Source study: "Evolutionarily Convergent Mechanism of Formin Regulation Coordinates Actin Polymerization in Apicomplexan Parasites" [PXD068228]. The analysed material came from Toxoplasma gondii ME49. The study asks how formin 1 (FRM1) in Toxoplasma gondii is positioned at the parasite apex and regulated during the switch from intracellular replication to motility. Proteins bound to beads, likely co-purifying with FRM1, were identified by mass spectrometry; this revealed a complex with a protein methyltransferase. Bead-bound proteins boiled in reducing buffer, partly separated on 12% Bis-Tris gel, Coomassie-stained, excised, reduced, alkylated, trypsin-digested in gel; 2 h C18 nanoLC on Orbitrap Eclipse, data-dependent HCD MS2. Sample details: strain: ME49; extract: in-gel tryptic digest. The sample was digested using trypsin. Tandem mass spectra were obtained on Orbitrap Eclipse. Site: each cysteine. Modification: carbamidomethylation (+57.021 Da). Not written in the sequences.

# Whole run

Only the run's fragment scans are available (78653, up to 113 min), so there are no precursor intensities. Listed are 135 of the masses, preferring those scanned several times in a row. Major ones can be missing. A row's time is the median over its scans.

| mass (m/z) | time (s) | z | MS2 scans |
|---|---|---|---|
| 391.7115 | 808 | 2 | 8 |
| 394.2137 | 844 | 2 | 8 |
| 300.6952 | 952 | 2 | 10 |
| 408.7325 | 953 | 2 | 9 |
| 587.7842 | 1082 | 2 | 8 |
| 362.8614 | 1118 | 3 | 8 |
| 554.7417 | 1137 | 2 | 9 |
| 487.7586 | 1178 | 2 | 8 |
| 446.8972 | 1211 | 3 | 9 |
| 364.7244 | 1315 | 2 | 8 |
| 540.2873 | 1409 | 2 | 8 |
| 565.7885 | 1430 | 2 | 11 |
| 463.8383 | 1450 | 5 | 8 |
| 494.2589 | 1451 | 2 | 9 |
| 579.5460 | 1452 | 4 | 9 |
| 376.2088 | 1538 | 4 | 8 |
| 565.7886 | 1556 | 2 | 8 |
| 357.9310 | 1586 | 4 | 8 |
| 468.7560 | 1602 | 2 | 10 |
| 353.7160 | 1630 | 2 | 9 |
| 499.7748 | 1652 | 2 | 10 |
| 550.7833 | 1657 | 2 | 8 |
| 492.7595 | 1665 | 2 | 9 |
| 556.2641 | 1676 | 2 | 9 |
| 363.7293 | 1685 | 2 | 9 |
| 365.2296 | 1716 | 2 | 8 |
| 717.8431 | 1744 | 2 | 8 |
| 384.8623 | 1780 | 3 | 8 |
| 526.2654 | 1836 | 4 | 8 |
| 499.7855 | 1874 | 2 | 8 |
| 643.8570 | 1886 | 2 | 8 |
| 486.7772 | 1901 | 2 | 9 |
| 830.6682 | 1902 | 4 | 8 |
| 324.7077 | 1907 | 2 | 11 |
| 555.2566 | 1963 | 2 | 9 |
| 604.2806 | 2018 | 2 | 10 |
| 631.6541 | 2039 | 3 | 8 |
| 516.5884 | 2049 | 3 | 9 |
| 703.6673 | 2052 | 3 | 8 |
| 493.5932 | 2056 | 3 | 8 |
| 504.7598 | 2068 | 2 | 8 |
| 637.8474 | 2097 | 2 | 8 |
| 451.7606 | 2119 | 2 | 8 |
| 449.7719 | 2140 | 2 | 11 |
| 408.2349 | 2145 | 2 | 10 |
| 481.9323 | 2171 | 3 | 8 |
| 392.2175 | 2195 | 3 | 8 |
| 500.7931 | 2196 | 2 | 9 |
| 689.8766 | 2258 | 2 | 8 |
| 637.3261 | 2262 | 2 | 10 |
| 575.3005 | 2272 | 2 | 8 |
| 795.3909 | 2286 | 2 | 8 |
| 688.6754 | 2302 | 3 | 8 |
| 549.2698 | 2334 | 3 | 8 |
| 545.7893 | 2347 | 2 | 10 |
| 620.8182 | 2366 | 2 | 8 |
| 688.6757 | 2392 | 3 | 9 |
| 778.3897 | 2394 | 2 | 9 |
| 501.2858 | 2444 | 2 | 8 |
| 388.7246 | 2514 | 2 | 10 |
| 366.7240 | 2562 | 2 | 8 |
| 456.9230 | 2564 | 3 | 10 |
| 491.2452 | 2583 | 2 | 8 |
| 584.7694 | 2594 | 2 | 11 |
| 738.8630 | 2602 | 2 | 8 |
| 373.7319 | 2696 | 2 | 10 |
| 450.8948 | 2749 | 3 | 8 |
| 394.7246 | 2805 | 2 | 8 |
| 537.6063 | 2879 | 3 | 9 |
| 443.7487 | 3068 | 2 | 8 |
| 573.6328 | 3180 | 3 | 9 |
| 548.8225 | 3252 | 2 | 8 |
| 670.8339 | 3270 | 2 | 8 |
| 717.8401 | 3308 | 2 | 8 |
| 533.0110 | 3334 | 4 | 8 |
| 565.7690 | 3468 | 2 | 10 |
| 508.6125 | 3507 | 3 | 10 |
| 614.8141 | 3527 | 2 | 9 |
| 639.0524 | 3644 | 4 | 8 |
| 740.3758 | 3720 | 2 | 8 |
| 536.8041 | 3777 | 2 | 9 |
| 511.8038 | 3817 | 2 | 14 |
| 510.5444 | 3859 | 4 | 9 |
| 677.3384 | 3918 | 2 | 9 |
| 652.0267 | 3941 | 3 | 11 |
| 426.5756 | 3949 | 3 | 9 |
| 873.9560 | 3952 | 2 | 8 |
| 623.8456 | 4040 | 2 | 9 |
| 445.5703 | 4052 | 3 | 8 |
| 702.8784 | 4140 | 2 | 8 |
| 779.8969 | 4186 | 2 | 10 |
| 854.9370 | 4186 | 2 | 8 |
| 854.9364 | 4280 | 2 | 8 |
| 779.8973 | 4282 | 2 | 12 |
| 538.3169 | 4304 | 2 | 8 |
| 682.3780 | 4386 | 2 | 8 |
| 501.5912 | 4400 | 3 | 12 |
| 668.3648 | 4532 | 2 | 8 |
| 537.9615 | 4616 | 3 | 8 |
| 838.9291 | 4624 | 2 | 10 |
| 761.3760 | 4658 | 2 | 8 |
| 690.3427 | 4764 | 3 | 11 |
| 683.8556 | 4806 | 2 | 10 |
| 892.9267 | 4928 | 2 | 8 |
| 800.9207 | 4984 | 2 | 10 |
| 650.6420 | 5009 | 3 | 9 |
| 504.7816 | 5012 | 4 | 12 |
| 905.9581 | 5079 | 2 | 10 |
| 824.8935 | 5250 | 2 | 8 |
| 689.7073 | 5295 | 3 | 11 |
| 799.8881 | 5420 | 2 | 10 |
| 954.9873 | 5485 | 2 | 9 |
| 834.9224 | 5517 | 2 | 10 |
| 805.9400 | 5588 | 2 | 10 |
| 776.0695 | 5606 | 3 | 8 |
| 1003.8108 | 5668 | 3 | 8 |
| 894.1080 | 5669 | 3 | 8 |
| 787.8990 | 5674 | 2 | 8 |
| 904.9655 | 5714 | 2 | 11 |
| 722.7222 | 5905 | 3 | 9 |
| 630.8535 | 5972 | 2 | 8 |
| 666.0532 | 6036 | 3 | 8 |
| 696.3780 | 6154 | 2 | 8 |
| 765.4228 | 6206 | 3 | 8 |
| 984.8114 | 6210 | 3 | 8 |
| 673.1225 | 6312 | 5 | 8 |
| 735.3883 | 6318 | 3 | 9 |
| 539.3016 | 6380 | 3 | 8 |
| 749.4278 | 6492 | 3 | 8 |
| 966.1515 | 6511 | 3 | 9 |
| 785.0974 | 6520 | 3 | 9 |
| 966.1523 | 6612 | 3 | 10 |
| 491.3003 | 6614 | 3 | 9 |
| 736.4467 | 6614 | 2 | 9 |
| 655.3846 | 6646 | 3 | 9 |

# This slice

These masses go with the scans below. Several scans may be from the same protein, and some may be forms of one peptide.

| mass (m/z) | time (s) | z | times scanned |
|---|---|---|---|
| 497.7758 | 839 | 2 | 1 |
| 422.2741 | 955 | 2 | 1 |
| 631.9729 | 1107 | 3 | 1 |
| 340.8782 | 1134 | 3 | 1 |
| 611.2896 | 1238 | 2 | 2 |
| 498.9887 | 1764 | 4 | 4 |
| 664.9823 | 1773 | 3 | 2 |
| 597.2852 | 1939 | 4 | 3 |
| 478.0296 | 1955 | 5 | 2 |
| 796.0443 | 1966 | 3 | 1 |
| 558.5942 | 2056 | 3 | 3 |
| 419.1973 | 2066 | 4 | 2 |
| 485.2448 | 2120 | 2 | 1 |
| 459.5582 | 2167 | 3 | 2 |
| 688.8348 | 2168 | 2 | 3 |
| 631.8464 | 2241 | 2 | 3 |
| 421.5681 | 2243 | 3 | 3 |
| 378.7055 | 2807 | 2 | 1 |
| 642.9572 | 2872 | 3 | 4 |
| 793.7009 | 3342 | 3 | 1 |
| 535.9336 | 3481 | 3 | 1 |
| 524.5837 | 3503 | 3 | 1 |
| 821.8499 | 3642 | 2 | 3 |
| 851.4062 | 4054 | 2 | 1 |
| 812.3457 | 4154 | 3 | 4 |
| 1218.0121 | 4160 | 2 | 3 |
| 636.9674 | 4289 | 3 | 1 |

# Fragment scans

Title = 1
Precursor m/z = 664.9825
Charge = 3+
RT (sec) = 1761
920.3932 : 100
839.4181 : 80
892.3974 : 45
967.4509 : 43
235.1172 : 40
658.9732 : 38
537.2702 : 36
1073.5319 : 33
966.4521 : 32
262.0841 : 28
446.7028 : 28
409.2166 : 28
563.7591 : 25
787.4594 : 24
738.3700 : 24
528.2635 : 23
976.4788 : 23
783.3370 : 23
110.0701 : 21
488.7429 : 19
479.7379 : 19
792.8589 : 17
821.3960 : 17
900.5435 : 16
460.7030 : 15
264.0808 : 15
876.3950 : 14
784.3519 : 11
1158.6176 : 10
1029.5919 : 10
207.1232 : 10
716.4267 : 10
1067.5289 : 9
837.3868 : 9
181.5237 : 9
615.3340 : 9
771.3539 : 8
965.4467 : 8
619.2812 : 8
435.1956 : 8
Assigned peaks: 110.0701 is imm(H) | 207.1232 is internal HP-28 | 235.1172 is internal HP | 409.2166 is y3 | 435.1956 is b3 | 460.7030 is b7^2+ | 479.7379 is y8-18^2+ | 488.7429 is y8^2+ | 528.2635 is y9-18^2+ | 537.2702 is y9^2+ | 658.9732 is p-18^3+ | 738.3700 is y6 | 771.3539 is y13-17^2+ | 783.3370 is b6 | 784.3519 is b13-17^2+ | 792.8589 is b13^2+ | 837.3868 is y14^2+ | 839.4181 is y7 | 892.3974 is a7 | 920.3932 is b7 | 976.4788 is y8 | 1073.5319 is y9
Best match: YRDQYGHPHTTLDFSR
Posterior probability: 0.99
Could also be: none
From: Photosensitized INA-labeled protein PHIL1 (PHIL1, A0A125YLV0)

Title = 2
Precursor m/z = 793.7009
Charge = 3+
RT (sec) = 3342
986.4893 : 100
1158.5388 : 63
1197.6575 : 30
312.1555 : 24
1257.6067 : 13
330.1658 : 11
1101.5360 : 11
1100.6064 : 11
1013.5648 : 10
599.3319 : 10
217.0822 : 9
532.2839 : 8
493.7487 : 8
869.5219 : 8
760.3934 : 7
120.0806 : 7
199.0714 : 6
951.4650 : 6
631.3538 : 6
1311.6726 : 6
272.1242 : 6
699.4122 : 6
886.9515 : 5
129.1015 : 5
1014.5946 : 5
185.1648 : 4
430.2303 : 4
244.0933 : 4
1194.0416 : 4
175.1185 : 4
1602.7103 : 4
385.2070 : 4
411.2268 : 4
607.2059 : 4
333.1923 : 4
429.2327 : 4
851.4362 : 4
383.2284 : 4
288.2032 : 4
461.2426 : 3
Assigned peaks: 120.0806 is imm(F) | 129.1015 is y1-18 | 244.0933 is b3 | 430.2303 is y4 | 599.3319 is y12^2+ | 607.2059 is b6 | 699.4122 is y6 | 851.4362 is y17^2+ | 869.5219 is y8 | 886.9515 is y18^2+ | 951.4650 is y19^2+ | 1013.5648 is y10 | 1100.6064 is y11 | 1197.6575 is y12
Best match: GGESM[Oxidation]EAGDFANPSGSGILRPEGK
Posterior probability: 0.90
Could also be: none
From: Uncharacterized protein (TGME49_320160, S8GSI0)

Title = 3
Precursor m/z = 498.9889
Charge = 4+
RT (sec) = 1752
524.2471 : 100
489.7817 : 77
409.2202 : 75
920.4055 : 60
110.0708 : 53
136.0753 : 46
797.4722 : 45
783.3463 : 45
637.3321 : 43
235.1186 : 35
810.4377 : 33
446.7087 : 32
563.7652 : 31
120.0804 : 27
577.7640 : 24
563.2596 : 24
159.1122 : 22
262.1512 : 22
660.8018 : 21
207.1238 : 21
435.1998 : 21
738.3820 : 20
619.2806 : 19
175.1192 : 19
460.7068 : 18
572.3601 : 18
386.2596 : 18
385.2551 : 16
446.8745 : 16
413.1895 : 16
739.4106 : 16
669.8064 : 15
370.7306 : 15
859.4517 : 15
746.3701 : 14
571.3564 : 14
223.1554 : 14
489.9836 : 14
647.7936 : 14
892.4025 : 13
The same neutral mass as scan 1, in a different charge state and at about the same time. Recurring here: that scan's b3, b6, b7, b7^2+, y3 and y6.
Assigned peaks: 110.0708 is imm(H) | 120.0804 is imm(F) | 136.0753 is imm(Y) | 175.1192 is y1 | 207.1238 is internal HP-28 | 235.1186 is internal HP | 262.1512 is y2 | 409.2202 is y3 | 435.1998 is b3 | 460.7068 is b7^2+ | 524.2471 is y4 | 563.2596 is b4 | 577.7640 is b9^2+ | 619.2806 is b10-18^2+ | 637.3321 is y5 | 669.8064 is b11-18^2+ | 738.3820 is y6 | 783.3463 is b6 | 920.4055 is b7
Best match: YRDQYGHPHTTLDFSR
Posterior probability: 0.99
Could also be: none
From: Photosensitized INA-labeled protein PHIL1 (PHIL1, A0A125YLV0)

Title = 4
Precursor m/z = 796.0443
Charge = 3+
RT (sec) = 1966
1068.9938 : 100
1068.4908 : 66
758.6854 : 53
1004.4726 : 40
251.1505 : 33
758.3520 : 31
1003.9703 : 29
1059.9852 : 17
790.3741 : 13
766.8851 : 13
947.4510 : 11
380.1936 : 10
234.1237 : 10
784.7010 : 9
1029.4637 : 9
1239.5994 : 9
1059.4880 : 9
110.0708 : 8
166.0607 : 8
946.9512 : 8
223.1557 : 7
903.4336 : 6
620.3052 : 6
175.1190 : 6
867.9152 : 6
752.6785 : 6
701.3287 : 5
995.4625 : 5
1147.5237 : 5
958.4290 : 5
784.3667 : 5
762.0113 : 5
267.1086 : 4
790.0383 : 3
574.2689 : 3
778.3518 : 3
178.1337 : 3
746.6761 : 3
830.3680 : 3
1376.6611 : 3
Assigned peaks: 110.0708 is imm(H) | 175.1190 is y1 | 223.1557 is a2 | 251.1505 is b2 | 267.1086 is internal HE | 380.1936 is b3 | 574.2689 is b10^2+ | 620.3052 is y10^2+ | 701.3287 is y5 | 758.3520 is y19^3+ | 758.6854 is y19^3+ isotope | 766.8851 is y12^2+ | 790.0383 is p-18^3+ | 790.3741 is p-17^3+ | 830.3680 is y6 | 867.9152 is y14^2+ | 903.4336 is y15^2+ | 946.9512 is y16^2+ | 947.4510 is y16^2+ isotope | 958.4290 is y7 | 995.4625 is y17-17^2+ | 1003.9703 is y17^2+ | 1004.4726 is y17^2+ isotope | 1029.4637 is y8 | 1059.4880 is y18-18^2+ | 1059.9852 is y18-17^2+ | 1068.4908 is y18^2+ | 1068.9938 is y18^2+ isotope | 1147.5237 is b10 | 1239.5994 is y10 | 1376.6611 is y11
Best match: LHENSASDRHPLAQEYFSER
Posterior probability: 0.99
Could also be: none
From: Photosensitized INA-labeled protein PHIL1 (PHIL1, A0A125YLV0)

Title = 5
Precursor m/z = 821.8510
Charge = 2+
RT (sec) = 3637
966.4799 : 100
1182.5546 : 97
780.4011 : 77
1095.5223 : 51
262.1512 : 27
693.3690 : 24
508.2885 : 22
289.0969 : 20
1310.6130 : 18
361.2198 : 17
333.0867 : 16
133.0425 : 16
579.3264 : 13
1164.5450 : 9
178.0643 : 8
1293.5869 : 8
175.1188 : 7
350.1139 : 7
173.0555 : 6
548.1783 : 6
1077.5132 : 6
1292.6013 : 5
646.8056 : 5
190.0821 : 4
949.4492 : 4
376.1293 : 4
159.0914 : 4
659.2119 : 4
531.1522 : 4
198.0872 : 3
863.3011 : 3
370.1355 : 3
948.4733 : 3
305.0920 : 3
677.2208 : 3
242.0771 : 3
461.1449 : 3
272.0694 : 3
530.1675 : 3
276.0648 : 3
Assigned peaks: 133.0425 is imm(C(cam)) | 159.0914 is imm(W) | 173.0555 is b2 | 175.1188 is y1 | 262.1512 is y2 | 276.0648 is internal DC | 289.0969 is internal CQ | 305.0920 is a3 | 333.0867 is b3 | 361.2198 is y3 | 376.1293 is internal CQS | 461.1449 is b4 | 508.2885 is y4 | 530.1675 is b5-18 | 531.1522 is b5-17 | 548.1783 is b5 | 579.3264 is y5 | 646.8056 is y11-18^2+ | 659.2119 is b6-18 | 677.2208 is b6 | 693.3690 is y6 | 780.4011 is y7 | 863.3011 is b7 | 948.4733 is y8-18 | 949.4492 is y8-17 | 966.4799 is y8 | 1077.5132 is y9-18 | 1095.5223 is y9 | 1164.5450 is y10-18 | 1182.5546 is y10 | 1292.6013 is y11-18 | 1293.5869 is y11-17 | 1310.6130 is y11
Best match: GDCQSEWSNAFVSR
Posterior probability: 0.99
Could also be: none
From: Photosensitized INA-labeled protein PHIL1 (PHIL1, A0A125YLV0)

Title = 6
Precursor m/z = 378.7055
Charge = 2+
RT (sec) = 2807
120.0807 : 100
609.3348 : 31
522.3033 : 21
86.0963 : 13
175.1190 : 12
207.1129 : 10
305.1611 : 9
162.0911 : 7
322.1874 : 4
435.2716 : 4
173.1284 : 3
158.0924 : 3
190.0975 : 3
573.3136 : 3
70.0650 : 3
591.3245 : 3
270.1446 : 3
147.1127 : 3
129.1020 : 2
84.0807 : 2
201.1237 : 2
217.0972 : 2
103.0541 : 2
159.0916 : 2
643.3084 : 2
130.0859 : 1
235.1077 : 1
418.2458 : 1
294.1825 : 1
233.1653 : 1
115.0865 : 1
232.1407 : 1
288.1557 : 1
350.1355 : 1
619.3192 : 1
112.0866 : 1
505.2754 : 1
Assigned peaks: 70.0650 is imm(P) | 86.0963 is imm(L/I) | 112.0866 is imm(R-17) | 158.0924 is y1-17 | 175.1190 is y1 | 232.1407 is y2 | 643.3084 is y7
Best match: LGDAAPGR
Posterior probability: 0.35
Could also be: none
From: RNase NYN domain-containing protein (TGME49_265850, S8GGW0), if the peptide is right

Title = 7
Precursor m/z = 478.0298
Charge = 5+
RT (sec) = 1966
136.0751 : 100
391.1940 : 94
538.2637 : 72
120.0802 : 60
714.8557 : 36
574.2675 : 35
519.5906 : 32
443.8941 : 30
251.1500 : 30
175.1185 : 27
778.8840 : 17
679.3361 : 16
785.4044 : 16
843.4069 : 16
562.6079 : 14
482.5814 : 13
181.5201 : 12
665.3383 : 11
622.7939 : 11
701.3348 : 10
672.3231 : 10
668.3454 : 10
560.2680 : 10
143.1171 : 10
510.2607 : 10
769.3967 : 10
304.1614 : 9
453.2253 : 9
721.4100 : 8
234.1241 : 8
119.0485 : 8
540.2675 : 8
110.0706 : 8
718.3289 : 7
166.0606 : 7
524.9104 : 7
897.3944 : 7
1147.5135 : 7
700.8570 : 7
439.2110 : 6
The same neutral mass as scan 4, at another charge and at about the same time. Shared peaks include scan 4's b2, b10, b10^2+, y1 and y5.
Assigned peaks: 110.0706 is imm(H) | 120.0802 is imm(F) | 136.0751 is imm(Y) | 175.1185 is y1 | 251.1500 is b2 | 304.1614 is y2 | 391.1940 is y3 | 453.2253 is b12^3+ | 519.5906 is b14^3+ | 538.2637 is y4 | 562.6079 is b15^3+ | 574.2675 is b10^2+ | 622.7939 is b11^2+ | 679.3361 is b12^2+ | 701.3348 is y5 | 714.8557 is b13^2+ | 778.8840 is b14^2+ | 843.4069 is b15^2+ | 1147.5135 is b10
Best match: LHENSASDRHPLAQEYFSER
Posterior probability: 0.99
Could also be: none
From: Photosensitized INA-labeled protein PHIL1 (PHIL1, A0A125YLV0)

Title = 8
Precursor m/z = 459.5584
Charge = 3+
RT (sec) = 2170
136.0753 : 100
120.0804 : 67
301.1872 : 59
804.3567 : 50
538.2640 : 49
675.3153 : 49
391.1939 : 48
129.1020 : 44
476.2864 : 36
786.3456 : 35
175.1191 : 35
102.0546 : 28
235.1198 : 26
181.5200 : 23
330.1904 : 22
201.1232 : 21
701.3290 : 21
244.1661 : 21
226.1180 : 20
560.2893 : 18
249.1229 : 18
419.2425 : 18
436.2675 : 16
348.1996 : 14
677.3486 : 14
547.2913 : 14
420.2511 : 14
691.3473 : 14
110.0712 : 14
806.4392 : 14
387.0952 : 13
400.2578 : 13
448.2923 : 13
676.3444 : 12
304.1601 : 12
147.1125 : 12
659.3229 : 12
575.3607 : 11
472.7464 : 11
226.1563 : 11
Relative to scan 7, this peptide measures about 1009.46 Da lighter. Shared peaks include scan 7's y1, y2, y3, y4 and y5.
Assigned peaks: 102.0546 is imm(E) | 110.0712 is imm(H) | 120.0804 is imm(F) | 136.0753 is imm(Y) | 175.1191 is y1 | 235.1198 is b2 | 304.1601 is y2 | 330.1904 is b3-18 | 348.1996 is b3 | 391.1939 is y3 | 419.2425 is b4 | 538.2640 is y4 | 547.2913 is b5 | 659.3229 is b6-17 | 676.3444 is b6 | 701.3290 is y5
Best match: HPLAQEYFSER
Posterior probability: 0.99
Could also be: none
From: Photosensitized INA-labeled protein PHIL1 (PHIL1, A0A125YLV0)
Likely co-fragmented peptide: KVTFVEDCVGPK (3+, m/z 460.24): 147.1125 is y1 | 244.1661 is y2 | 301.1872 is y3 | 400.2578 is y4 | 476.2864 is b4 | 560.2893 is y5 | 575.3607 is b5 | 675.3153 is y6 | 804.3567 is y7

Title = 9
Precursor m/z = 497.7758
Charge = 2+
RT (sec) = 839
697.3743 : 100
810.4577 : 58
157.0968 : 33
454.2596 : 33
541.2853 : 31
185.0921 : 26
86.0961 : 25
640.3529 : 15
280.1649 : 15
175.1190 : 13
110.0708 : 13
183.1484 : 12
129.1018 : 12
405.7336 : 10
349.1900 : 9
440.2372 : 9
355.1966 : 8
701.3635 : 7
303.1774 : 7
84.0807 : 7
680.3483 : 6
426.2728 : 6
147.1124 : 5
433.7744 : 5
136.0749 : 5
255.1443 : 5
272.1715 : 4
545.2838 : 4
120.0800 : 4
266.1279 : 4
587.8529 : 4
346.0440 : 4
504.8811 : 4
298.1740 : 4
Assigned peaks: 86.0961 is imm(L/I) | 110.0708 is imm(H) | 157.0968 is a2 | 175.1190 is y1 | 185.0921 is b2 | 280.1649 is b3-18 | 298.1740 is b3 | 303.1774 is y2 | 349.1900 is y6^2+ | 355.1966 is b4 | 405.7336 is y7^2+ | 440.2372 is y3 | 541.2853 is y4 | 640.3529 is y5 | 680.3483 is y6-17 | 697.3743 is y6 | 810.4577 is y7
Best match: SPLGVTHQR
Posterior probability: 0.99
Could also be: none
From: Uncharacterized protein (TGME49_320160, S8GSI0)

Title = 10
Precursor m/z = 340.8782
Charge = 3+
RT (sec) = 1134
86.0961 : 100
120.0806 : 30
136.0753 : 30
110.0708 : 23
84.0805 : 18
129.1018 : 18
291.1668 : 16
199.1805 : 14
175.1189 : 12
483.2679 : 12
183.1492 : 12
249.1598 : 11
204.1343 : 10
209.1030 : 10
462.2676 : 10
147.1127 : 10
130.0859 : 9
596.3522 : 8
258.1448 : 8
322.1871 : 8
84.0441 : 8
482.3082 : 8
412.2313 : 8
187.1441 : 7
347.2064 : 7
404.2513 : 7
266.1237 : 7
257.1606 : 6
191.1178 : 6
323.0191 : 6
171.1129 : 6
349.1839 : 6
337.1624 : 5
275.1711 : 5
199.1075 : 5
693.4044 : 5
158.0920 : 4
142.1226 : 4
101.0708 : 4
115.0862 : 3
Assigned peaks: 84.0441 is imm(Q-17) | 84.0805 is imm(K-17) | 86.0961 is imm(L/I) | 101.0708 is imm(Q) | 110.0708 is imm(H) | 129.1018 is y1-18 | 130.0859 is y1-17 | 147.1127 is y1 | 171.1129 is internal TP-28 | 199.1075 is internal TP | 199.1805 is a2 | 209.1030 is internal AH | 257.1606 is y2-18 | 258.1448 is y2-17 | 266.1237 is internal HQ | 275.1711 is y2 | 322.1871 is internal IAH | 337.1624 is internal AHQ | 347.2064 is y6^2+ | 412.2313 is y3 | 483.2679 is y4 | 596.3522 is y5 | 693.4044 is y6
Best match: LITPIAHQK
Posterior probability: 0.99
Could also be: none
From: Uncharacterized protein (TGME49_320160, S8GSI0)

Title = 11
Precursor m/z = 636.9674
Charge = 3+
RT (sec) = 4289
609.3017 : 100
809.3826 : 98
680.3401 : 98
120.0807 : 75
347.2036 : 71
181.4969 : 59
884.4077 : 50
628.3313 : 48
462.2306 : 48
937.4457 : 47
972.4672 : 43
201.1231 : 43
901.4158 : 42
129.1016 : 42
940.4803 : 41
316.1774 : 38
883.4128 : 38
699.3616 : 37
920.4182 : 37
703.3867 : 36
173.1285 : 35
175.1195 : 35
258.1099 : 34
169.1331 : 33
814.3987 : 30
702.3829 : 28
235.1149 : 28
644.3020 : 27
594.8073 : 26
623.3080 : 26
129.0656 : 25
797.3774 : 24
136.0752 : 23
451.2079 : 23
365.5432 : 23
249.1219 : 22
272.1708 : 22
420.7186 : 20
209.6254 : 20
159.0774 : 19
Assigned peaks: 120.0807 is imm(F) | 159.0774 is internal SA | 175.1195 is y1 | 235.1149 is b2 | 258.1099 is internal QE | 316.1774 is b3-18 | 347.2036 is y3 | 451.2079 is b8^2+ | 462.2306 is y4 | 609.3017 is y5 | 628.3313 is b5 | 680.3401 is y6 | 699.3616 is b6 | 809.3826 is y7 | 814.3987 is b7 | 883.4128 is b8-18 | 901.4158 is b8 | 920.4182 is y8-17 | 937.4457 is y8 | 972.4672 is b9
Best match: HPVFFADSAQEAFDTAR
Posterior probability: 0.99
Could also be: none
From: UBX domain-containing protein (TGME49_288340, S8G7Z4)

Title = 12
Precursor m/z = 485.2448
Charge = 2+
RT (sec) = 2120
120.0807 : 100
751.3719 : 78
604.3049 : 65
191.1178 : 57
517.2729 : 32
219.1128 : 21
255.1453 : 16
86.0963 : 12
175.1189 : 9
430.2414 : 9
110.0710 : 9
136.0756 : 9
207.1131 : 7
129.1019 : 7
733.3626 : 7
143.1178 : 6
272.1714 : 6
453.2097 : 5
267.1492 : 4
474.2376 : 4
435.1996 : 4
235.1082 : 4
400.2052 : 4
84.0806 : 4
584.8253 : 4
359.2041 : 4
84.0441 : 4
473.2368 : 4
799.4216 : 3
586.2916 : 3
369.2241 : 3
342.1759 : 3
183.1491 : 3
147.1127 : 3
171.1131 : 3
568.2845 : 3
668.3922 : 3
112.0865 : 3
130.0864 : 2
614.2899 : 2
Assigned peaks: 112.0865 is imm(R-17) | 120.0807 is imm(F) | 175.1189 is y1 | 191.1178 is a2 | 207.1131 is y4-17^2+ | 219.1128 is b2 | 235.1082 is internal FS | 255.1453 is y2-17 | 272.1714 is y2 | 342.1759 is y3-17 | 359.2041 is y3 | 430.2414 is y4 | 435.1996 is b4-18 | 453.2097 is b4 | 517.2729 is y5 | 586.2916 is y6-18 | 604.3049 is y6 | 733.3626 is y7-18 | 751.3719 is y7
Best match: AFFSSASPR
Posterior probability: 0.99
Could also be: none
From: UBX domain-containing protein (TGME49_288340, S8G7Z4)

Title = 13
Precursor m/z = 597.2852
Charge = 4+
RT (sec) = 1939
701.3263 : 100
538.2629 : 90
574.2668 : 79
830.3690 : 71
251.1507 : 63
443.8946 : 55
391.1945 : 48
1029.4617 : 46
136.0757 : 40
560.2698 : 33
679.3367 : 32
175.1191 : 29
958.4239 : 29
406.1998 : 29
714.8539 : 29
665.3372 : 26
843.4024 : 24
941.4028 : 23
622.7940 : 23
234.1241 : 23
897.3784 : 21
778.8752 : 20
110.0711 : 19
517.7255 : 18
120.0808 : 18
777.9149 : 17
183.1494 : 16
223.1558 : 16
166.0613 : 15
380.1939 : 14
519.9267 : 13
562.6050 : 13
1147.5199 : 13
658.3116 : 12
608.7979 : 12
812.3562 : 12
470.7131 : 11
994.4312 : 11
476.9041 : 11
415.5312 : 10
Same neutral mass as scan 4, at another charge and at about the same time. Recurring here: scan 4's b3, b10, b10^2+, y1, y5, y6, y7 and y8.
Assigned peaks: 110.0711 is imm(H) | 120.0808 is imm(F) | 136.0757 is imm(Y) | 175.1191 is y1 | 223.1558 is a2 | 251.1507 is b2 | 380.1939 is b3 | 391.1945 is y3 | 415.5312 is b11^3+ | 470.7131 is y7-18^2+ | 476.9041 is b13^3+ | 538.2629 is y4 | 562.6050 is b15^3+ | 574.2668 is b10^2+ | 622.7940 is b11^2+ | 679.3367 is b12^2+ | 701.3263 is y5 | 714.8539 is b13^2+ | 812.3562 is y6-18 | 830.3690 is y6 | 843.4024 is b15^2+ | 941.4028 is y7-17 | 958.4239 is y7 | 1029.4617 is y8 | 1147.5199 is b10
Best match: LHENSASDRHPLAQEYFSER
Posterior probability: 0.99
Could also be: none
From: Photosensitized INA-labeled protein PHIL1 (PHIL1, A0A125YLV0)

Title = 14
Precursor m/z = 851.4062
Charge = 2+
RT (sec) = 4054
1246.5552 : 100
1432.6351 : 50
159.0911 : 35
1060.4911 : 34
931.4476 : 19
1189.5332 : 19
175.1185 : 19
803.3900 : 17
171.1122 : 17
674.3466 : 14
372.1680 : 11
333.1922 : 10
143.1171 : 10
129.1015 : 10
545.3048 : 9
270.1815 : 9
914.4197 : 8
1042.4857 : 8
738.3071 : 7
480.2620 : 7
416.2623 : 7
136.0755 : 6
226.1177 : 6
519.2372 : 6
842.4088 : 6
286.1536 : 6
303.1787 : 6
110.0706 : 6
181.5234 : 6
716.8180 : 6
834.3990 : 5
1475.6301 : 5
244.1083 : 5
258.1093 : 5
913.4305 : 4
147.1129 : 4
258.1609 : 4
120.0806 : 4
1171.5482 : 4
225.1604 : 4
Assigned peaks: 143.1171 is a2 | 159.0911 is imm(W) | 171.1122 is b2 | 175.1185 is y1 | 244.1083 is internal WG | 258.1093 is internal EQ | 270.1815 is b3 | 286.1536 is y2-17 | 303.1787 is y2 | 416.2623 is y3 | 545.3048 is y4 | 674.3466 is y5 | 716.8180 is y11^2+ | 803.3900 is y6 | 842.4088 is p-18^2+ | 913.4305 is y7-18 | 914.4197 is y7-17 | 931.4476 is y7 | 1042.4857 is y8-18 | 1060.4911 is y8 | 1189.5332 is y9 | 1246.5552 is y10 | 1432.6351 is y11
Best match: GLVWGEEQEEELQR
Posterior probability: 0.99
Could also be: none
From: Uncharacterized protein (TGME49_320160, S8GSI0)

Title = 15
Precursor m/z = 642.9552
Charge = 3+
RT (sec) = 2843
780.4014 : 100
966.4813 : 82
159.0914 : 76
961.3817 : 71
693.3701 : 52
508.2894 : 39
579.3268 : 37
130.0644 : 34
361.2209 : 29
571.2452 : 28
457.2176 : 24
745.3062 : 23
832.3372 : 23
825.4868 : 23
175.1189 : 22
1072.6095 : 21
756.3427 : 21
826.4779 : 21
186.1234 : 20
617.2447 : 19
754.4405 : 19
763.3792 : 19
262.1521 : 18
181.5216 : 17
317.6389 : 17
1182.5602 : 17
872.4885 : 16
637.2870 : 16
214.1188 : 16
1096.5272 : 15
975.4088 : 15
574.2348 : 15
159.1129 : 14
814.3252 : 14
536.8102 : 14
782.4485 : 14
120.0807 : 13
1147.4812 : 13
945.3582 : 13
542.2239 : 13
Against scan 5, this peptide measures about 284.16 Da heavier. The peaks in common include that scan's y2, y3, y4, y5, y6, y7, y8 and y10. Moved by the same mass: scan 5's b2 to 457.2176 (b4 here), b3 to 617.2447 (b5 here), b4 to 745.3062 (b6 here), b5 to 832.3372 (b7 here), b6 to 961.3817 (b8 here).
Assigned peaks: 120.0807 is imm(F) | 159.0914 is imm(W) | 175.1189 is y1 | 262.1521 is y2 | 361.2209 is y3 | 457.2176 is b4 | 508.2894 is y4 | 574.2348 is b9^2+ | 579.3268 is y5 | 617.2447 is b5 | 637.2870 is p-17^3+ | 693.3701 is y6 | 745.3062 is b6 | 763.3792 is y7-17 | 780.4014 is y7 | 814.3252 is b7-18 | 832.3372 is b7 | 961.3817 is b8 | 966.4813 is y8 | 1182.5602 is y10
Best match: QRGDCQSEWSNAFVSR
Posterior probability: 0.99
Could also be: none
From: Photosensitized INA-labeled protein PHIL1 (PHIL1, A0A125YLV0)

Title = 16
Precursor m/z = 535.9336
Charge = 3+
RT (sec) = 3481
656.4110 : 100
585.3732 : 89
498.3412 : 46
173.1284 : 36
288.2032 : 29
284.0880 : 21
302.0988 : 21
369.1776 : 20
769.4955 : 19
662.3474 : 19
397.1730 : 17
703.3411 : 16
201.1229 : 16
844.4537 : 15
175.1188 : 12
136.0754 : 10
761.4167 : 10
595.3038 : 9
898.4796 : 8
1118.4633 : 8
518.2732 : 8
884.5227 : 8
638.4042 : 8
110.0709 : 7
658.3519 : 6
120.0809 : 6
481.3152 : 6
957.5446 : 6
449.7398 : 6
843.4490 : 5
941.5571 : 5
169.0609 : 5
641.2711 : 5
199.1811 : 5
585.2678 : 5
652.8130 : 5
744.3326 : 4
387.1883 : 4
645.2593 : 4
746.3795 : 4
Assigned peaks: 110.0709 is imm(H) | 120.0809 is imm(F) | 173.1284 is a2 | 175.1188 is y1 | 201.1229 is b2 | 288.2032 is y2 | 449.7398 is y8^2+ | 595.3038 is y11^2+ | 652.8130 is y12^2+ | 662.3474 is y6 | 703.3411 is y13^2+ | 761.4167 is y7 | 898.4796 is y8
Best match: SLTDSGFHVASTDLR
Posterior probability: 0.99
Could also be: none
From: Uncharacterized protein (TGME49_320160, S8GSI0)

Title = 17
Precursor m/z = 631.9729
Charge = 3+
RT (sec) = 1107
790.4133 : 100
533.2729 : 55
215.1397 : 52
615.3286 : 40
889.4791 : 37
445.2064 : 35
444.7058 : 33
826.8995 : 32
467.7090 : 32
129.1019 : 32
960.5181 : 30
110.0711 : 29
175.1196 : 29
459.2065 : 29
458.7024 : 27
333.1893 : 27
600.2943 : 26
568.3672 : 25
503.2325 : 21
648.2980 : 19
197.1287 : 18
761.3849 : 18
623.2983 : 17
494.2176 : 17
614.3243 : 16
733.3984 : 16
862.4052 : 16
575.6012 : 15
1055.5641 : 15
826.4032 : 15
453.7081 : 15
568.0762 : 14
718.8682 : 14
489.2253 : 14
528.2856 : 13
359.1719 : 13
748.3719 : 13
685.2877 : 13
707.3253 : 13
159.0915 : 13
Assigned peaks: 110.0711 is imm(H) | 175.1196 is y1 | 215.1397 is a2 | 333.1893 is y3 | 445.2064 is y4-17 | 458.7024 is b8-18^2+ | 459.2065 is b4 | 467.7090 is b8^2+ | 494.2176 is b9-18^2+ | 503.2325 is b9^2+ | 533.2729 is y5 | 614.3243 is y6-18 | 733.3984 is y7 | 790.4133 is y8 | 826.4032 is y16^2+ | 889.4791 is y9 | 960.5181 is y10
Best match: EITDHNSHAVGTVAETGR
Posterior probability: 0.99
Could also be: none
From: Uncharacterized protein (TGME49_320160, S8GSI0)

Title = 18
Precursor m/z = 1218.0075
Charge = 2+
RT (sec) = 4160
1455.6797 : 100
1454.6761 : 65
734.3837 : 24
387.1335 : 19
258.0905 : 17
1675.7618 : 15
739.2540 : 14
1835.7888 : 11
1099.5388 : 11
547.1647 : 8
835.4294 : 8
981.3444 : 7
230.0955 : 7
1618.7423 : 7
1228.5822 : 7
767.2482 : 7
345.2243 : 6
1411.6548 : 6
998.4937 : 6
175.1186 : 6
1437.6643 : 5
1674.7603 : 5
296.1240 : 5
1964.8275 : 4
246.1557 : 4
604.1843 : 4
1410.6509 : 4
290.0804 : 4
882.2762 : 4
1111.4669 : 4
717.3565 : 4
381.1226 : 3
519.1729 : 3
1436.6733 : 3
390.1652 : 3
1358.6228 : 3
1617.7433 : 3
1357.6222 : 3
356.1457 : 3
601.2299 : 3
Assigned peaks: 175.1186 is y1 | 246.1557 is y2 | 345.2243 is y3 | 356.1457 is internal PEE | 381.1226 is internal CGY | 387.1335 is internal PCE | 390.1652 is internal YPE | 547.1647 is internal PCEC | 601.2299 is b5 | 604.1843 is internal PCECG | 717.3565 is y6-17 | 734.3837 is y6 | 767.2482 is internal PCECGY | 835.4294 is y7 | 981.3444 is b8 | 998.4937 is y8 | 1099.5388 is y9 | 1228.5822 is y10 | 1357.6222 is y11 | 1358.6228 is y11 isotope | 1436.6733 is y12-18 | 1437.6643 is y12-18 isotope | 1454.6761 is y12 | 1455.6797 is y12 isotope | 1617.7433 is y13 | 1674.7603 is y14
Best match: VDPCECGYPEETYTPYEVAR
Posterior probability: 0.99
Could also be: none
From: Photosensitized INA-labeled protein PHIL1 (PHIL1, A0A125YLV0)

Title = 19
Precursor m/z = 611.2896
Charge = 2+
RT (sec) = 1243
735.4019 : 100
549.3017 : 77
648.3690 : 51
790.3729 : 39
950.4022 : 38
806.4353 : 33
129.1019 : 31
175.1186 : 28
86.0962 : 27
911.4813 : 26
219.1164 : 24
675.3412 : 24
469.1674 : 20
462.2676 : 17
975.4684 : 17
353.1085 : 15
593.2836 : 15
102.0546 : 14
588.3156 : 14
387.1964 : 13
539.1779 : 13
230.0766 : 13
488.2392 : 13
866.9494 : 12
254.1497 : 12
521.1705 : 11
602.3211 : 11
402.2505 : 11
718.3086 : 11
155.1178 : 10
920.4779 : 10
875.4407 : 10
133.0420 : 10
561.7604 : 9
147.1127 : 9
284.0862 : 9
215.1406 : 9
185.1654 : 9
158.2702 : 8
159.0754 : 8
Assigned peaks: 86.0962 is imm(L/I) | 102.0546 is a1 | 159.0754 is a2 | 175.1186 is y1 | 230.0766 is internal DN | 284.0862 is b3-18 | 462.2676 is y4 | 469.1674 is b5-18 | 549.3017 is y5 | 648.3690 is y6 | 735.4019 is y7 | 806.4353 is y8 | 920.4779 is y9
Best match: EGDNASVSSLSR
Posterior probability: 0.99
Could also be: none
From: Uncharacterized protein (TGME49_320160, S8GSI0)

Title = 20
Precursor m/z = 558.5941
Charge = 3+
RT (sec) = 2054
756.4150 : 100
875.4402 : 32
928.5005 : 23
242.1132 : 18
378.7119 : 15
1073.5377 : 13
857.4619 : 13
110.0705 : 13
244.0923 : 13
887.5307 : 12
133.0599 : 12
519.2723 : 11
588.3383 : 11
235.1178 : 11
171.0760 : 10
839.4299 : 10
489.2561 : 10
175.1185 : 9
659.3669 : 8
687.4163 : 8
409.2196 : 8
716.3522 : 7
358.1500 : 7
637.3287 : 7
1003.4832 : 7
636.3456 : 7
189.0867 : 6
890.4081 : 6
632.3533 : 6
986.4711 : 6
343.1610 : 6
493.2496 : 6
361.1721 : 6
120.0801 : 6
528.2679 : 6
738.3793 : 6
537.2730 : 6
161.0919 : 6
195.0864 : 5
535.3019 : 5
Relative to scan 1, this peptide measures about 319.17 Da lighter. Recurring here: scan 1's y3, y6, y7, y9 and y9^2+.
Assigned peaks: 110.0705 is imm(H) | 120.0801 is imm(F) | 175.1185 is y1 | 244.0923 is b2 | 358.1500 is internal YGH | 409.2196 is y3 | 528.2679 is y9-18^2+ | 537.2730 is y9^2+ | 637.3287 is y5 | 738.3793 is y6 | 839.4299 is y7 | 1073.5377 is y9
Best match: DQYGHPHTTLDFSR
Posterior probability: 0.99
Could also be: none
From: Photosensitized INA-labeled protein PHIL1 (PHIL1, A0A125YLV0)
Likely co-fragmented peptide: STATPAVWQR (2+, m/z 558.79): 189.0867 is b2 | 361.1721 is b4 | 489.2561 is y3 | 659.3669 is y5 | 756.4150 is y6 | 857.4619 is y7 | 928.5005 is y8

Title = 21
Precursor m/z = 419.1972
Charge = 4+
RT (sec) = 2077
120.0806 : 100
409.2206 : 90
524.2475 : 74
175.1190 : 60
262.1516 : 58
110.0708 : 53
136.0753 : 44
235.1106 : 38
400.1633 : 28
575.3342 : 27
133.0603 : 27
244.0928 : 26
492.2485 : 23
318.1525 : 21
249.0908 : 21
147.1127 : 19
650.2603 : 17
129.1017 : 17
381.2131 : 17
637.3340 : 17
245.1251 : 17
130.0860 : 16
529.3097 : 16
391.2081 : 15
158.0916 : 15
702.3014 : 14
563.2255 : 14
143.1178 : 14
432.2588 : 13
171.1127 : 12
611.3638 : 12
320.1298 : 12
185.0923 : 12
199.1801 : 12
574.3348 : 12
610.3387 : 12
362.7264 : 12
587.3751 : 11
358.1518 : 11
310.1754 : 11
The same neutral mass as scan 20, in a different charge state and at about the same time. Shared peaks include that scan's b2, y1, y3 and y5.
Assigned peaks: 110.0708 is imm(H) | 120.0806 is imm(F) | 136.0753 is imm(Y) | 158.0916 is y1-17 | 175.1190 is y1 | 235.1106 is internal FS | 244.0928 is b2 | 245.1251 is y2-17 | 262.1516 is y2 | 358.1518 is internal YGH | 391.2081 is y3-18 | 409.2206 is y3 | 524.2475 is y4 | 637.3340 is y5
Best match: DQYGHPHTTLDFSR
Posterior probability: 0.90
Could also be: none
From: Photosensitized INA-labeled protein PHIL1 (PHIL1, A0A125YLV0)

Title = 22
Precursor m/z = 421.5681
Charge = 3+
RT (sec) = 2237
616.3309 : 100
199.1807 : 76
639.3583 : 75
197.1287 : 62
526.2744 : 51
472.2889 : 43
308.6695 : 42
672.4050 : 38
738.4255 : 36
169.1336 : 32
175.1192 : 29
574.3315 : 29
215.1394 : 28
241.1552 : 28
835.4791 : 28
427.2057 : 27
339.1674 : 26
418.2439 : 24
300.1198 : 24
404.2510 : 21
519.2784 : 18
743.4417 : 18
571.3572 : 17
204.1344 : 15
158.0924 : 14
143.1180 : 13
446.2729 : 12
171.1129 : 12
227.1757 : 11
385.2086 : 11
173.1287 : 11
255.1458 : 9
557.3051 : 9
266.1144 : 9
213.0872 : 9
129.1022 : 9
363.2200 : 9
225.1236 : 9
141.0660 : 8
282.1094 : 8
Assigned peaks: 158.0924 is y1-17 | 175.1192 is y1 | 215.1394 is a2 | 225.1236 is b2-18 | 339.1674 is b3-18 | 418.2439 is y7^2+ | 427.2057 is y3 | 526.2744 is y4 | 639.3583 is y5 | 738.4255 is y6 | 835.4791 is y7
Best match: ELNAPVIVHDR
Posterior probability: 0.99
Could also be: none
From: Photosensitized INA-labeled protein PHIL1 (PHIL1, A0A125YLV0)

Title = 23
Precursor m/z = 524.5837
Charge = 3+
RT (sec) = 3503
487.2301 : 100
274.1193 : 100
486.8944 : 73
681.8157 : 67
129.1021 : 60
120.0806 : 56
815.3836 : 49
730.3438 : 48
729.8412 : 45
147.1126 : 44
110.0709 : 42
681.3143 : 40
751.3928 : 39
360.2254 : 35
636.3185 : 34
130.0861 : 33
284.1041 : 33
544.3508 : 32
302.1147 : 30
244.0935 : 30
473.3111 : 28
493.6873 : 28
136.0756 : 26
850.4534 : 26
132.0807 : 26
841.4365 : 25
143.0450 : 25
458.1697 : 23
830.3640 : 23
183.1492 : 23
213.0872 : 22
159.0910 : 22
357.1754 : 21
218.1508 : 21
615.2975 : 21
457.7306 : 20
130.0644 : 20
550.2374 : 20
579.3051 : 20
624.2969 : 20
Assigned peaks: 110.0709 is imm(H) | 159.0910 is imm(W) | 274.1193 is a2 | 284.1041 is b2-18 | 302.1147 is b2 | 357.1754 is internal ENL | 457.7306 is y8^2+ | 815.3836 is y7 | 850.4534 is y8-64
Best match: DWENLVATHSM[Oxidation]PR
Posterior probability: 0.90
Could also be: none
From: Thioredoxin domain-containing protein (TGME49_266620, A0A125YSV3)

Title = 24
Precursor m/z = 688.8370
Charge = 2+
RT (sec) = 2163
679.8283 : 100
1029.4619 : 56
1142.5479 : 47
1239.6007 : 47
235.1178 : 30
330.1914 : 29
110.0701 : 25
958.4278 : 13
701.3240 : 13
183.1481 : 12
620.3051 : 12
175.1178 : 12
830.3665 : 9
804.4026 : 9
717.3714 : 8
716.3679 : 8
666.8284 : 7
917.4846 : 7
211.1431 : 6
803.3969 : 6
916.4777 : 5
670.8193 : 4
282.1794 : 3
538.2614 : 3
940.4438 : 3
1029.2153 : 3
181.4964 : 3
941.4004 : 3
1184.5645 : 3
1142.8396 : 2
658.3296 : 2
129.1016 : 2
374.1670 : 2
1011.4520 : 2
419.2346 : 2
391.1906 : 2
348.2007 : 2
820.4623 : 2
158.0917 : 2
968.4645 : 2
Same neutral mass as scan 8, at another charge and at about the same time. The peaks in common include that scan's b2, b3, b4, y1, y3, y4 and y5.
Assigned peaks: 110.0701 is imm(H) | 158.0917 is y1-17 | 175.1178 is y1 | 183.1481 is internal PL-28 | 211.1431 is internal PL | 235.1178 is b2 | 282.1794 is internal PLA | 330.1914 is b3-18 | 348.2007 is b3 | 374.1670 is y3-17 | 391.1906 is y3 | 419.2346 is b4 | 538.2614 is y4 | 620.3051 is y10^2+ | 658.3296 is b6-18 | 679.8283 is p-18^2+ | 701.3240 is y5 | 830.3665 is y6 | 941.4004 is y7-17 | 958.4278 is y7 | 968.4645 is b8-18 | 1011.4520 is y8-18 | 1029.4619 is y8 | 1142.5479 is y9 | 1239.6007 is y10
Best match: HPLAQEYFSER
Posterior probability: 0.99
Could also be: none
From: Photosensitized INA-labeled protein PHIL1 (PHIL1, A0A125YLV0)

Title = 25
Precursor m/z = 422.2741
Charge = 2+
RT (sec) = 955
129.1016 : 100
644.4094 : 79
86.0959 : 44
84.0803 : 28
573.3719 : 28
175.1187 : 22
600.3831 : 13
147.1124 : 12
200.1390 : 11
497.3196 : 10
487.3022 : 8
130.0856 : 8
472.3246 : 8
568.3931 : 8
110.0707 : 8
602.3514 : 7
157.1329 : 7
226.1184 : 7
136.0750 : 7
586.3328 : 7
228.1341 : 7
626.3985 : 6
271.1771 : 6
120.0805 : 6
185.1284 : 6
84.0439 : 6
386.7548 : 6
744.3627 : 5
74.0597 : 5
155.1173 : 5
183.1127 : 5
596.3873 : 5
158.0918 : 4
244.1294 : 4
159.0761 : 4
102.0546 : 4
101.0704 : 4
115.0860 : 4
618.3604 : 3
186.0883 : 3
Assigned peaks: 74.0597 is imm(T) | 84.0803 is imm(K-17) | 86.0959 is imm(L/I) | 157.1329 is internal AL-28 | 158.0918 is y1-17 | 175.1187 is y1 | 183.1127 is b2-17 | 185.1284 is internal AL | 200.1390 is b2 | 226.1184 is internal ATA-18 | 244.1294 is internal ATA | 271.1771 is b3 | 386.7548 is y7^2+ | 472.3246 is y4 | 573.3719 is y5 | 626.3985 is y6-18 | 644.4094 is y6
Best match: AKATALLR
Posterior probability: 0.90
Could also be: none

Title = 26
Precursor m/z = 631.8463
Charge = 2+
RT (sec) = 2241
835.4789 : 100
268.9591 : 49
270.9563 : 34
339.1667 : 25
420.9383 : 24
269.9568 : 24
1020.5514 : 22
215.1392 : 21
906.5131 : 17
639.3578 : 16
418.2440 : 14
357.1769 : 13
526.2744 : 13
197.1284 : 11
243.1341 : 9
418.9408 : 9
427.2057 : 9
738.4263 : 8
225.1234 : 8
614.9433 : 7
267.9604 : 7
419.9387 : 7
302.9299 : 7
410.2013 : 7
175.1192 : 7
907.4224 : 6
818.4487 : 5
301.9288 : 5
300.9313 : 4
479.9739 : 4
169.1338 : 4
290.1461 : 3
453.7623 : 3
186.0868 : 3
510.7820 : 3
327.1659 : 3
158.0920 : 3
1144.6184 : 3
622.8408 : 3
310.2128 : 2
The same neutral mass as scan 22, at another charge and at about the same time. Shared peaks include scan 22's y1, y3, y4, y5, y6, y7 and y7^2+.
Assigned peaks: 158.0920 is y1-17 | 169.1338 is internal PV-28 | 175.1192 is y1 | 186.0868 is internal NA | 197.1284 is internal PV | 215.1392 is a2 | 225.1234 is b2-18 | 243.1341 is b2 | 290.1461 is y2 | 310.2128 is internal PVI | 339.1667 is b3-18 | 357.1769 is b3 | 410.2013 is b4-18 | 418.2440 is y7^2+ | 427.2057 is y3 | 453.7623 is y8^2+ | 510.7820 is y9^2+ | 526.2744 is y4 | 622.8408 is p-18^2+ | 639.3578 is y5 | 738.4263 is y6 | 818.4487 is y7-17 | 835.4789 is y7 | 906.5131 is y8 | 1020.5514 is y9
Best match: ELNAPVIVHDR
Posterior probability: 0.99
Could also be: none
From: Photosensitized INA-labeled protein PHIL1 (PHIL1, A0A125YLV0)

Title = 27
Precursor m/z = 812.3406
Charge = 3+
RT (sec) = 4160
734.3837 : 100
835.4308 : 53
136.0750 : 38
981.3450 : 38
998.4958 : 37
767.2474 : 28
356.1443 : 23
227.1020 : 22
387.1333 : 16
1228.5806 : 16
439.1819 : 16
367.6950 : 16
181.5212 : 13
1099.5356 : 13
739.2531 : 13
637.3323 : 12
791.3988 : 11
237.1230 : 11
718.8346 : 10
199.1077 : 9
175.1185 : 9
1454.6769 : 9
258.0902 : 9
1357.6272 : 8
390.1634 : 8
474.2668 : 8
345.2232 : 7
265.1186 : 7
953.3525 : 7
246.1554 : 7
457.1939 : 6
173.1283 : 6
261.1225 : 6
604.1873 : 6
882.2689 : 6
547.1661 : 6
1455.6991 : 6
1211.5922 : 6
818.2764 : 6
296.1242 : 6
Same neutral mass as scan 18, at another charge and at about the same time. Shared peaks include that scan's y3, y6, y7, y8, y9, y10, y11 and y12.
Assigned peaks: 136.0750 is imm(Y) | 175.1185 is y1 | 199.1077 is internal TP | 227.1020 is internal PE | 237.1230 is internal TY-28 | 246.1554 is y2 | 258.0902 is internal PC | 261.1225 is internal YP | 265.1186 is internal TY | 345.2232 is y3 | 356.1443 is internal PEE | 367.6950 is y6^2+ | 387.1333 is internal PCE | 390.1634 is internal YPE | 457.1939 is internal PEET | 474.2668 is y4 | 547.1661 is internal PCEC | 604.1873 is internal PCECG | 637.3323 is y5 | 718.8346 is y12-18^2+ | 734.3837 is y6 | 767.2474 is internal PCECGY | 818.2764 is b7 | 835.4308 is y7 | 953.3525 is a8 | 981.3450 is b8 | 998.4958 is y8 | 1099.5356 is y9 | 1228.5806 is y10 | 1357.6272 is y11 | 1454.6769 is y12
Best match: VDPCECGYPEETYTPYEVAR
Posterior probability: 0.99
Could also be: none
From: Photosensitized INA-labeled protein PHIL1 (PHIL1, A0A125YLV0)

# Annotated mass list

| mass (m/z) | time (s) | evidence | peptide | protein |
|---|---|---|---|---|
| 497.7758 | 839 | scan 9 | SPLGVTHQR | Uncharacterized protein (S8GSI0) |
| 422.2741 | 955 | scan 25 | AKATALLR | - |
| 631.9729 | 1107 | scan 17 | EITDHNSHAVGTVAETGR | Uncharacterized protein (S8GSI0) |
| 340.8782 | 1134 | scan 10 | LITPIAHQK | Uncharacterized protein (S8GSI0) |
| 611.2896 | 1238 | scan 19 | EGDNASVSSLSR | Uncharacterized protein (S8GSI0) |
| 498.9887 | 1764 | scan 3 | YRDQYGHPHTTLDFSR | PHIL1 |
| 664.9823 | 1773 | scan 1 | YRDQYGHPHTTLDFSR | PHIL1 |
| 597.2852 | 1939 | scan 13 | LHENSASDRHPLAQEYFSER | PHIL1 |
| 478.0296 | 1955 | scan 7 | LHENSASDRHPLAQEYFSER | PHIL1 |
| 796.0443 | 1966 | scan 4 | LHENSASDRHPLAQEYFSER | PHIL1 |
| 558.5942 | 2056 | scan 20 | DQYGHPHTTLDFSR | PHIL1 |
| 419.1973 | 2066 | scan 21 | DQYGHPHTTLDFSR | PHIL1 |
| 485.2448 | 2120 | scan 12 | AFFSSASPR | UBX domain-containing protein (S8G7Z4) |
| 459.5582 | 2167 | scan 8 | HPLAQEYFSER | PHIL1 |
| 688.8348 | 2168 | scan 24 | HPLAQEYFSER | PHIL1 |
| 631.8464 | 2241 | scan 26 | ELNAPVIVHDR | PHIL1 |
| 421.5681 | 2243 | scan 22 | ELNAPVIVHDR | PHIL1 |
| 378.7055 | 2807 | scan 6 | LGDAAPGR (only a guess) | RNase NYN domain-containing protein (S8GGW0), if the peptide is right |
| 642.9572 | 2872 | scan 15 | QRGDCQSEWSNAFVSR | PHIL1 |
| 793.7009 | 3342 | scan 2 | GGESM[Oxidation]EAGDFANPSGSGILRPEGK | Uncharacterized protein (S8GSI0) |
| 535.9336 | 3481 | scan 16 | SLTDSGFHVASTDLR | Uncharacterized protein (S8GSI0) |
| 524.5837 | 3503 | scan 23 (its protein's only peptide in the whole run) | DWENLVATHSM[Oxidation]PR | Thioredoxin domain-containing protein (A0A125YSV3) (rests on one peptide) |
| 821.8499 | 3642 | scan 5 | GDCQSEWSNAFVSR | PHIL1 |
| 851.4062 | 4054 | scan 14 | GLVWGEEQEEELQR | Uncharacterized protein (S8GSI0) |
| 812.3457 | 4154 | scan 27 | VDPCECGYPEETYTPYEVAR | PHIL1 |
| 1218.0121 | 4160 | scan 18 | VDPCECGYPEETYTPYEVAR | PHIL1 |
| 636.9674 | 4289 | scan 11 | HPVFFADSAQEAFDTAR | UBX domain-containing protein (S8G7Z4) |

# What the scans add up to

- Scans 1, 3, 4, 5, 7, 8, 13, 15, 18, 20, 21, 22, 24, 26 and 27: 8 peptides of Photosensitized INA-labeled protein PHIL1 (PHIL1, A0A125YLV0). These scans cover residues 20-39, 43-53 and 114-165 of its 165 residues.
- Scans 2, 9, 10, 14, 16, 17 and 19: 7 peptides of Uncharacterized protein (TGME49_320160, S8GSI0). These scans cover residues 1241-1261, 1314-1331, 1535-1548, 1635-1658, 1737-1751 and 1788-1796 of its 1862 residues.
- Scans 11 and 12: 2 peptides of UBX domain-containing protein (TGME49_288340, S8G7Z4). These scans cover residues 169-185 and 245-253 of its 492 residues.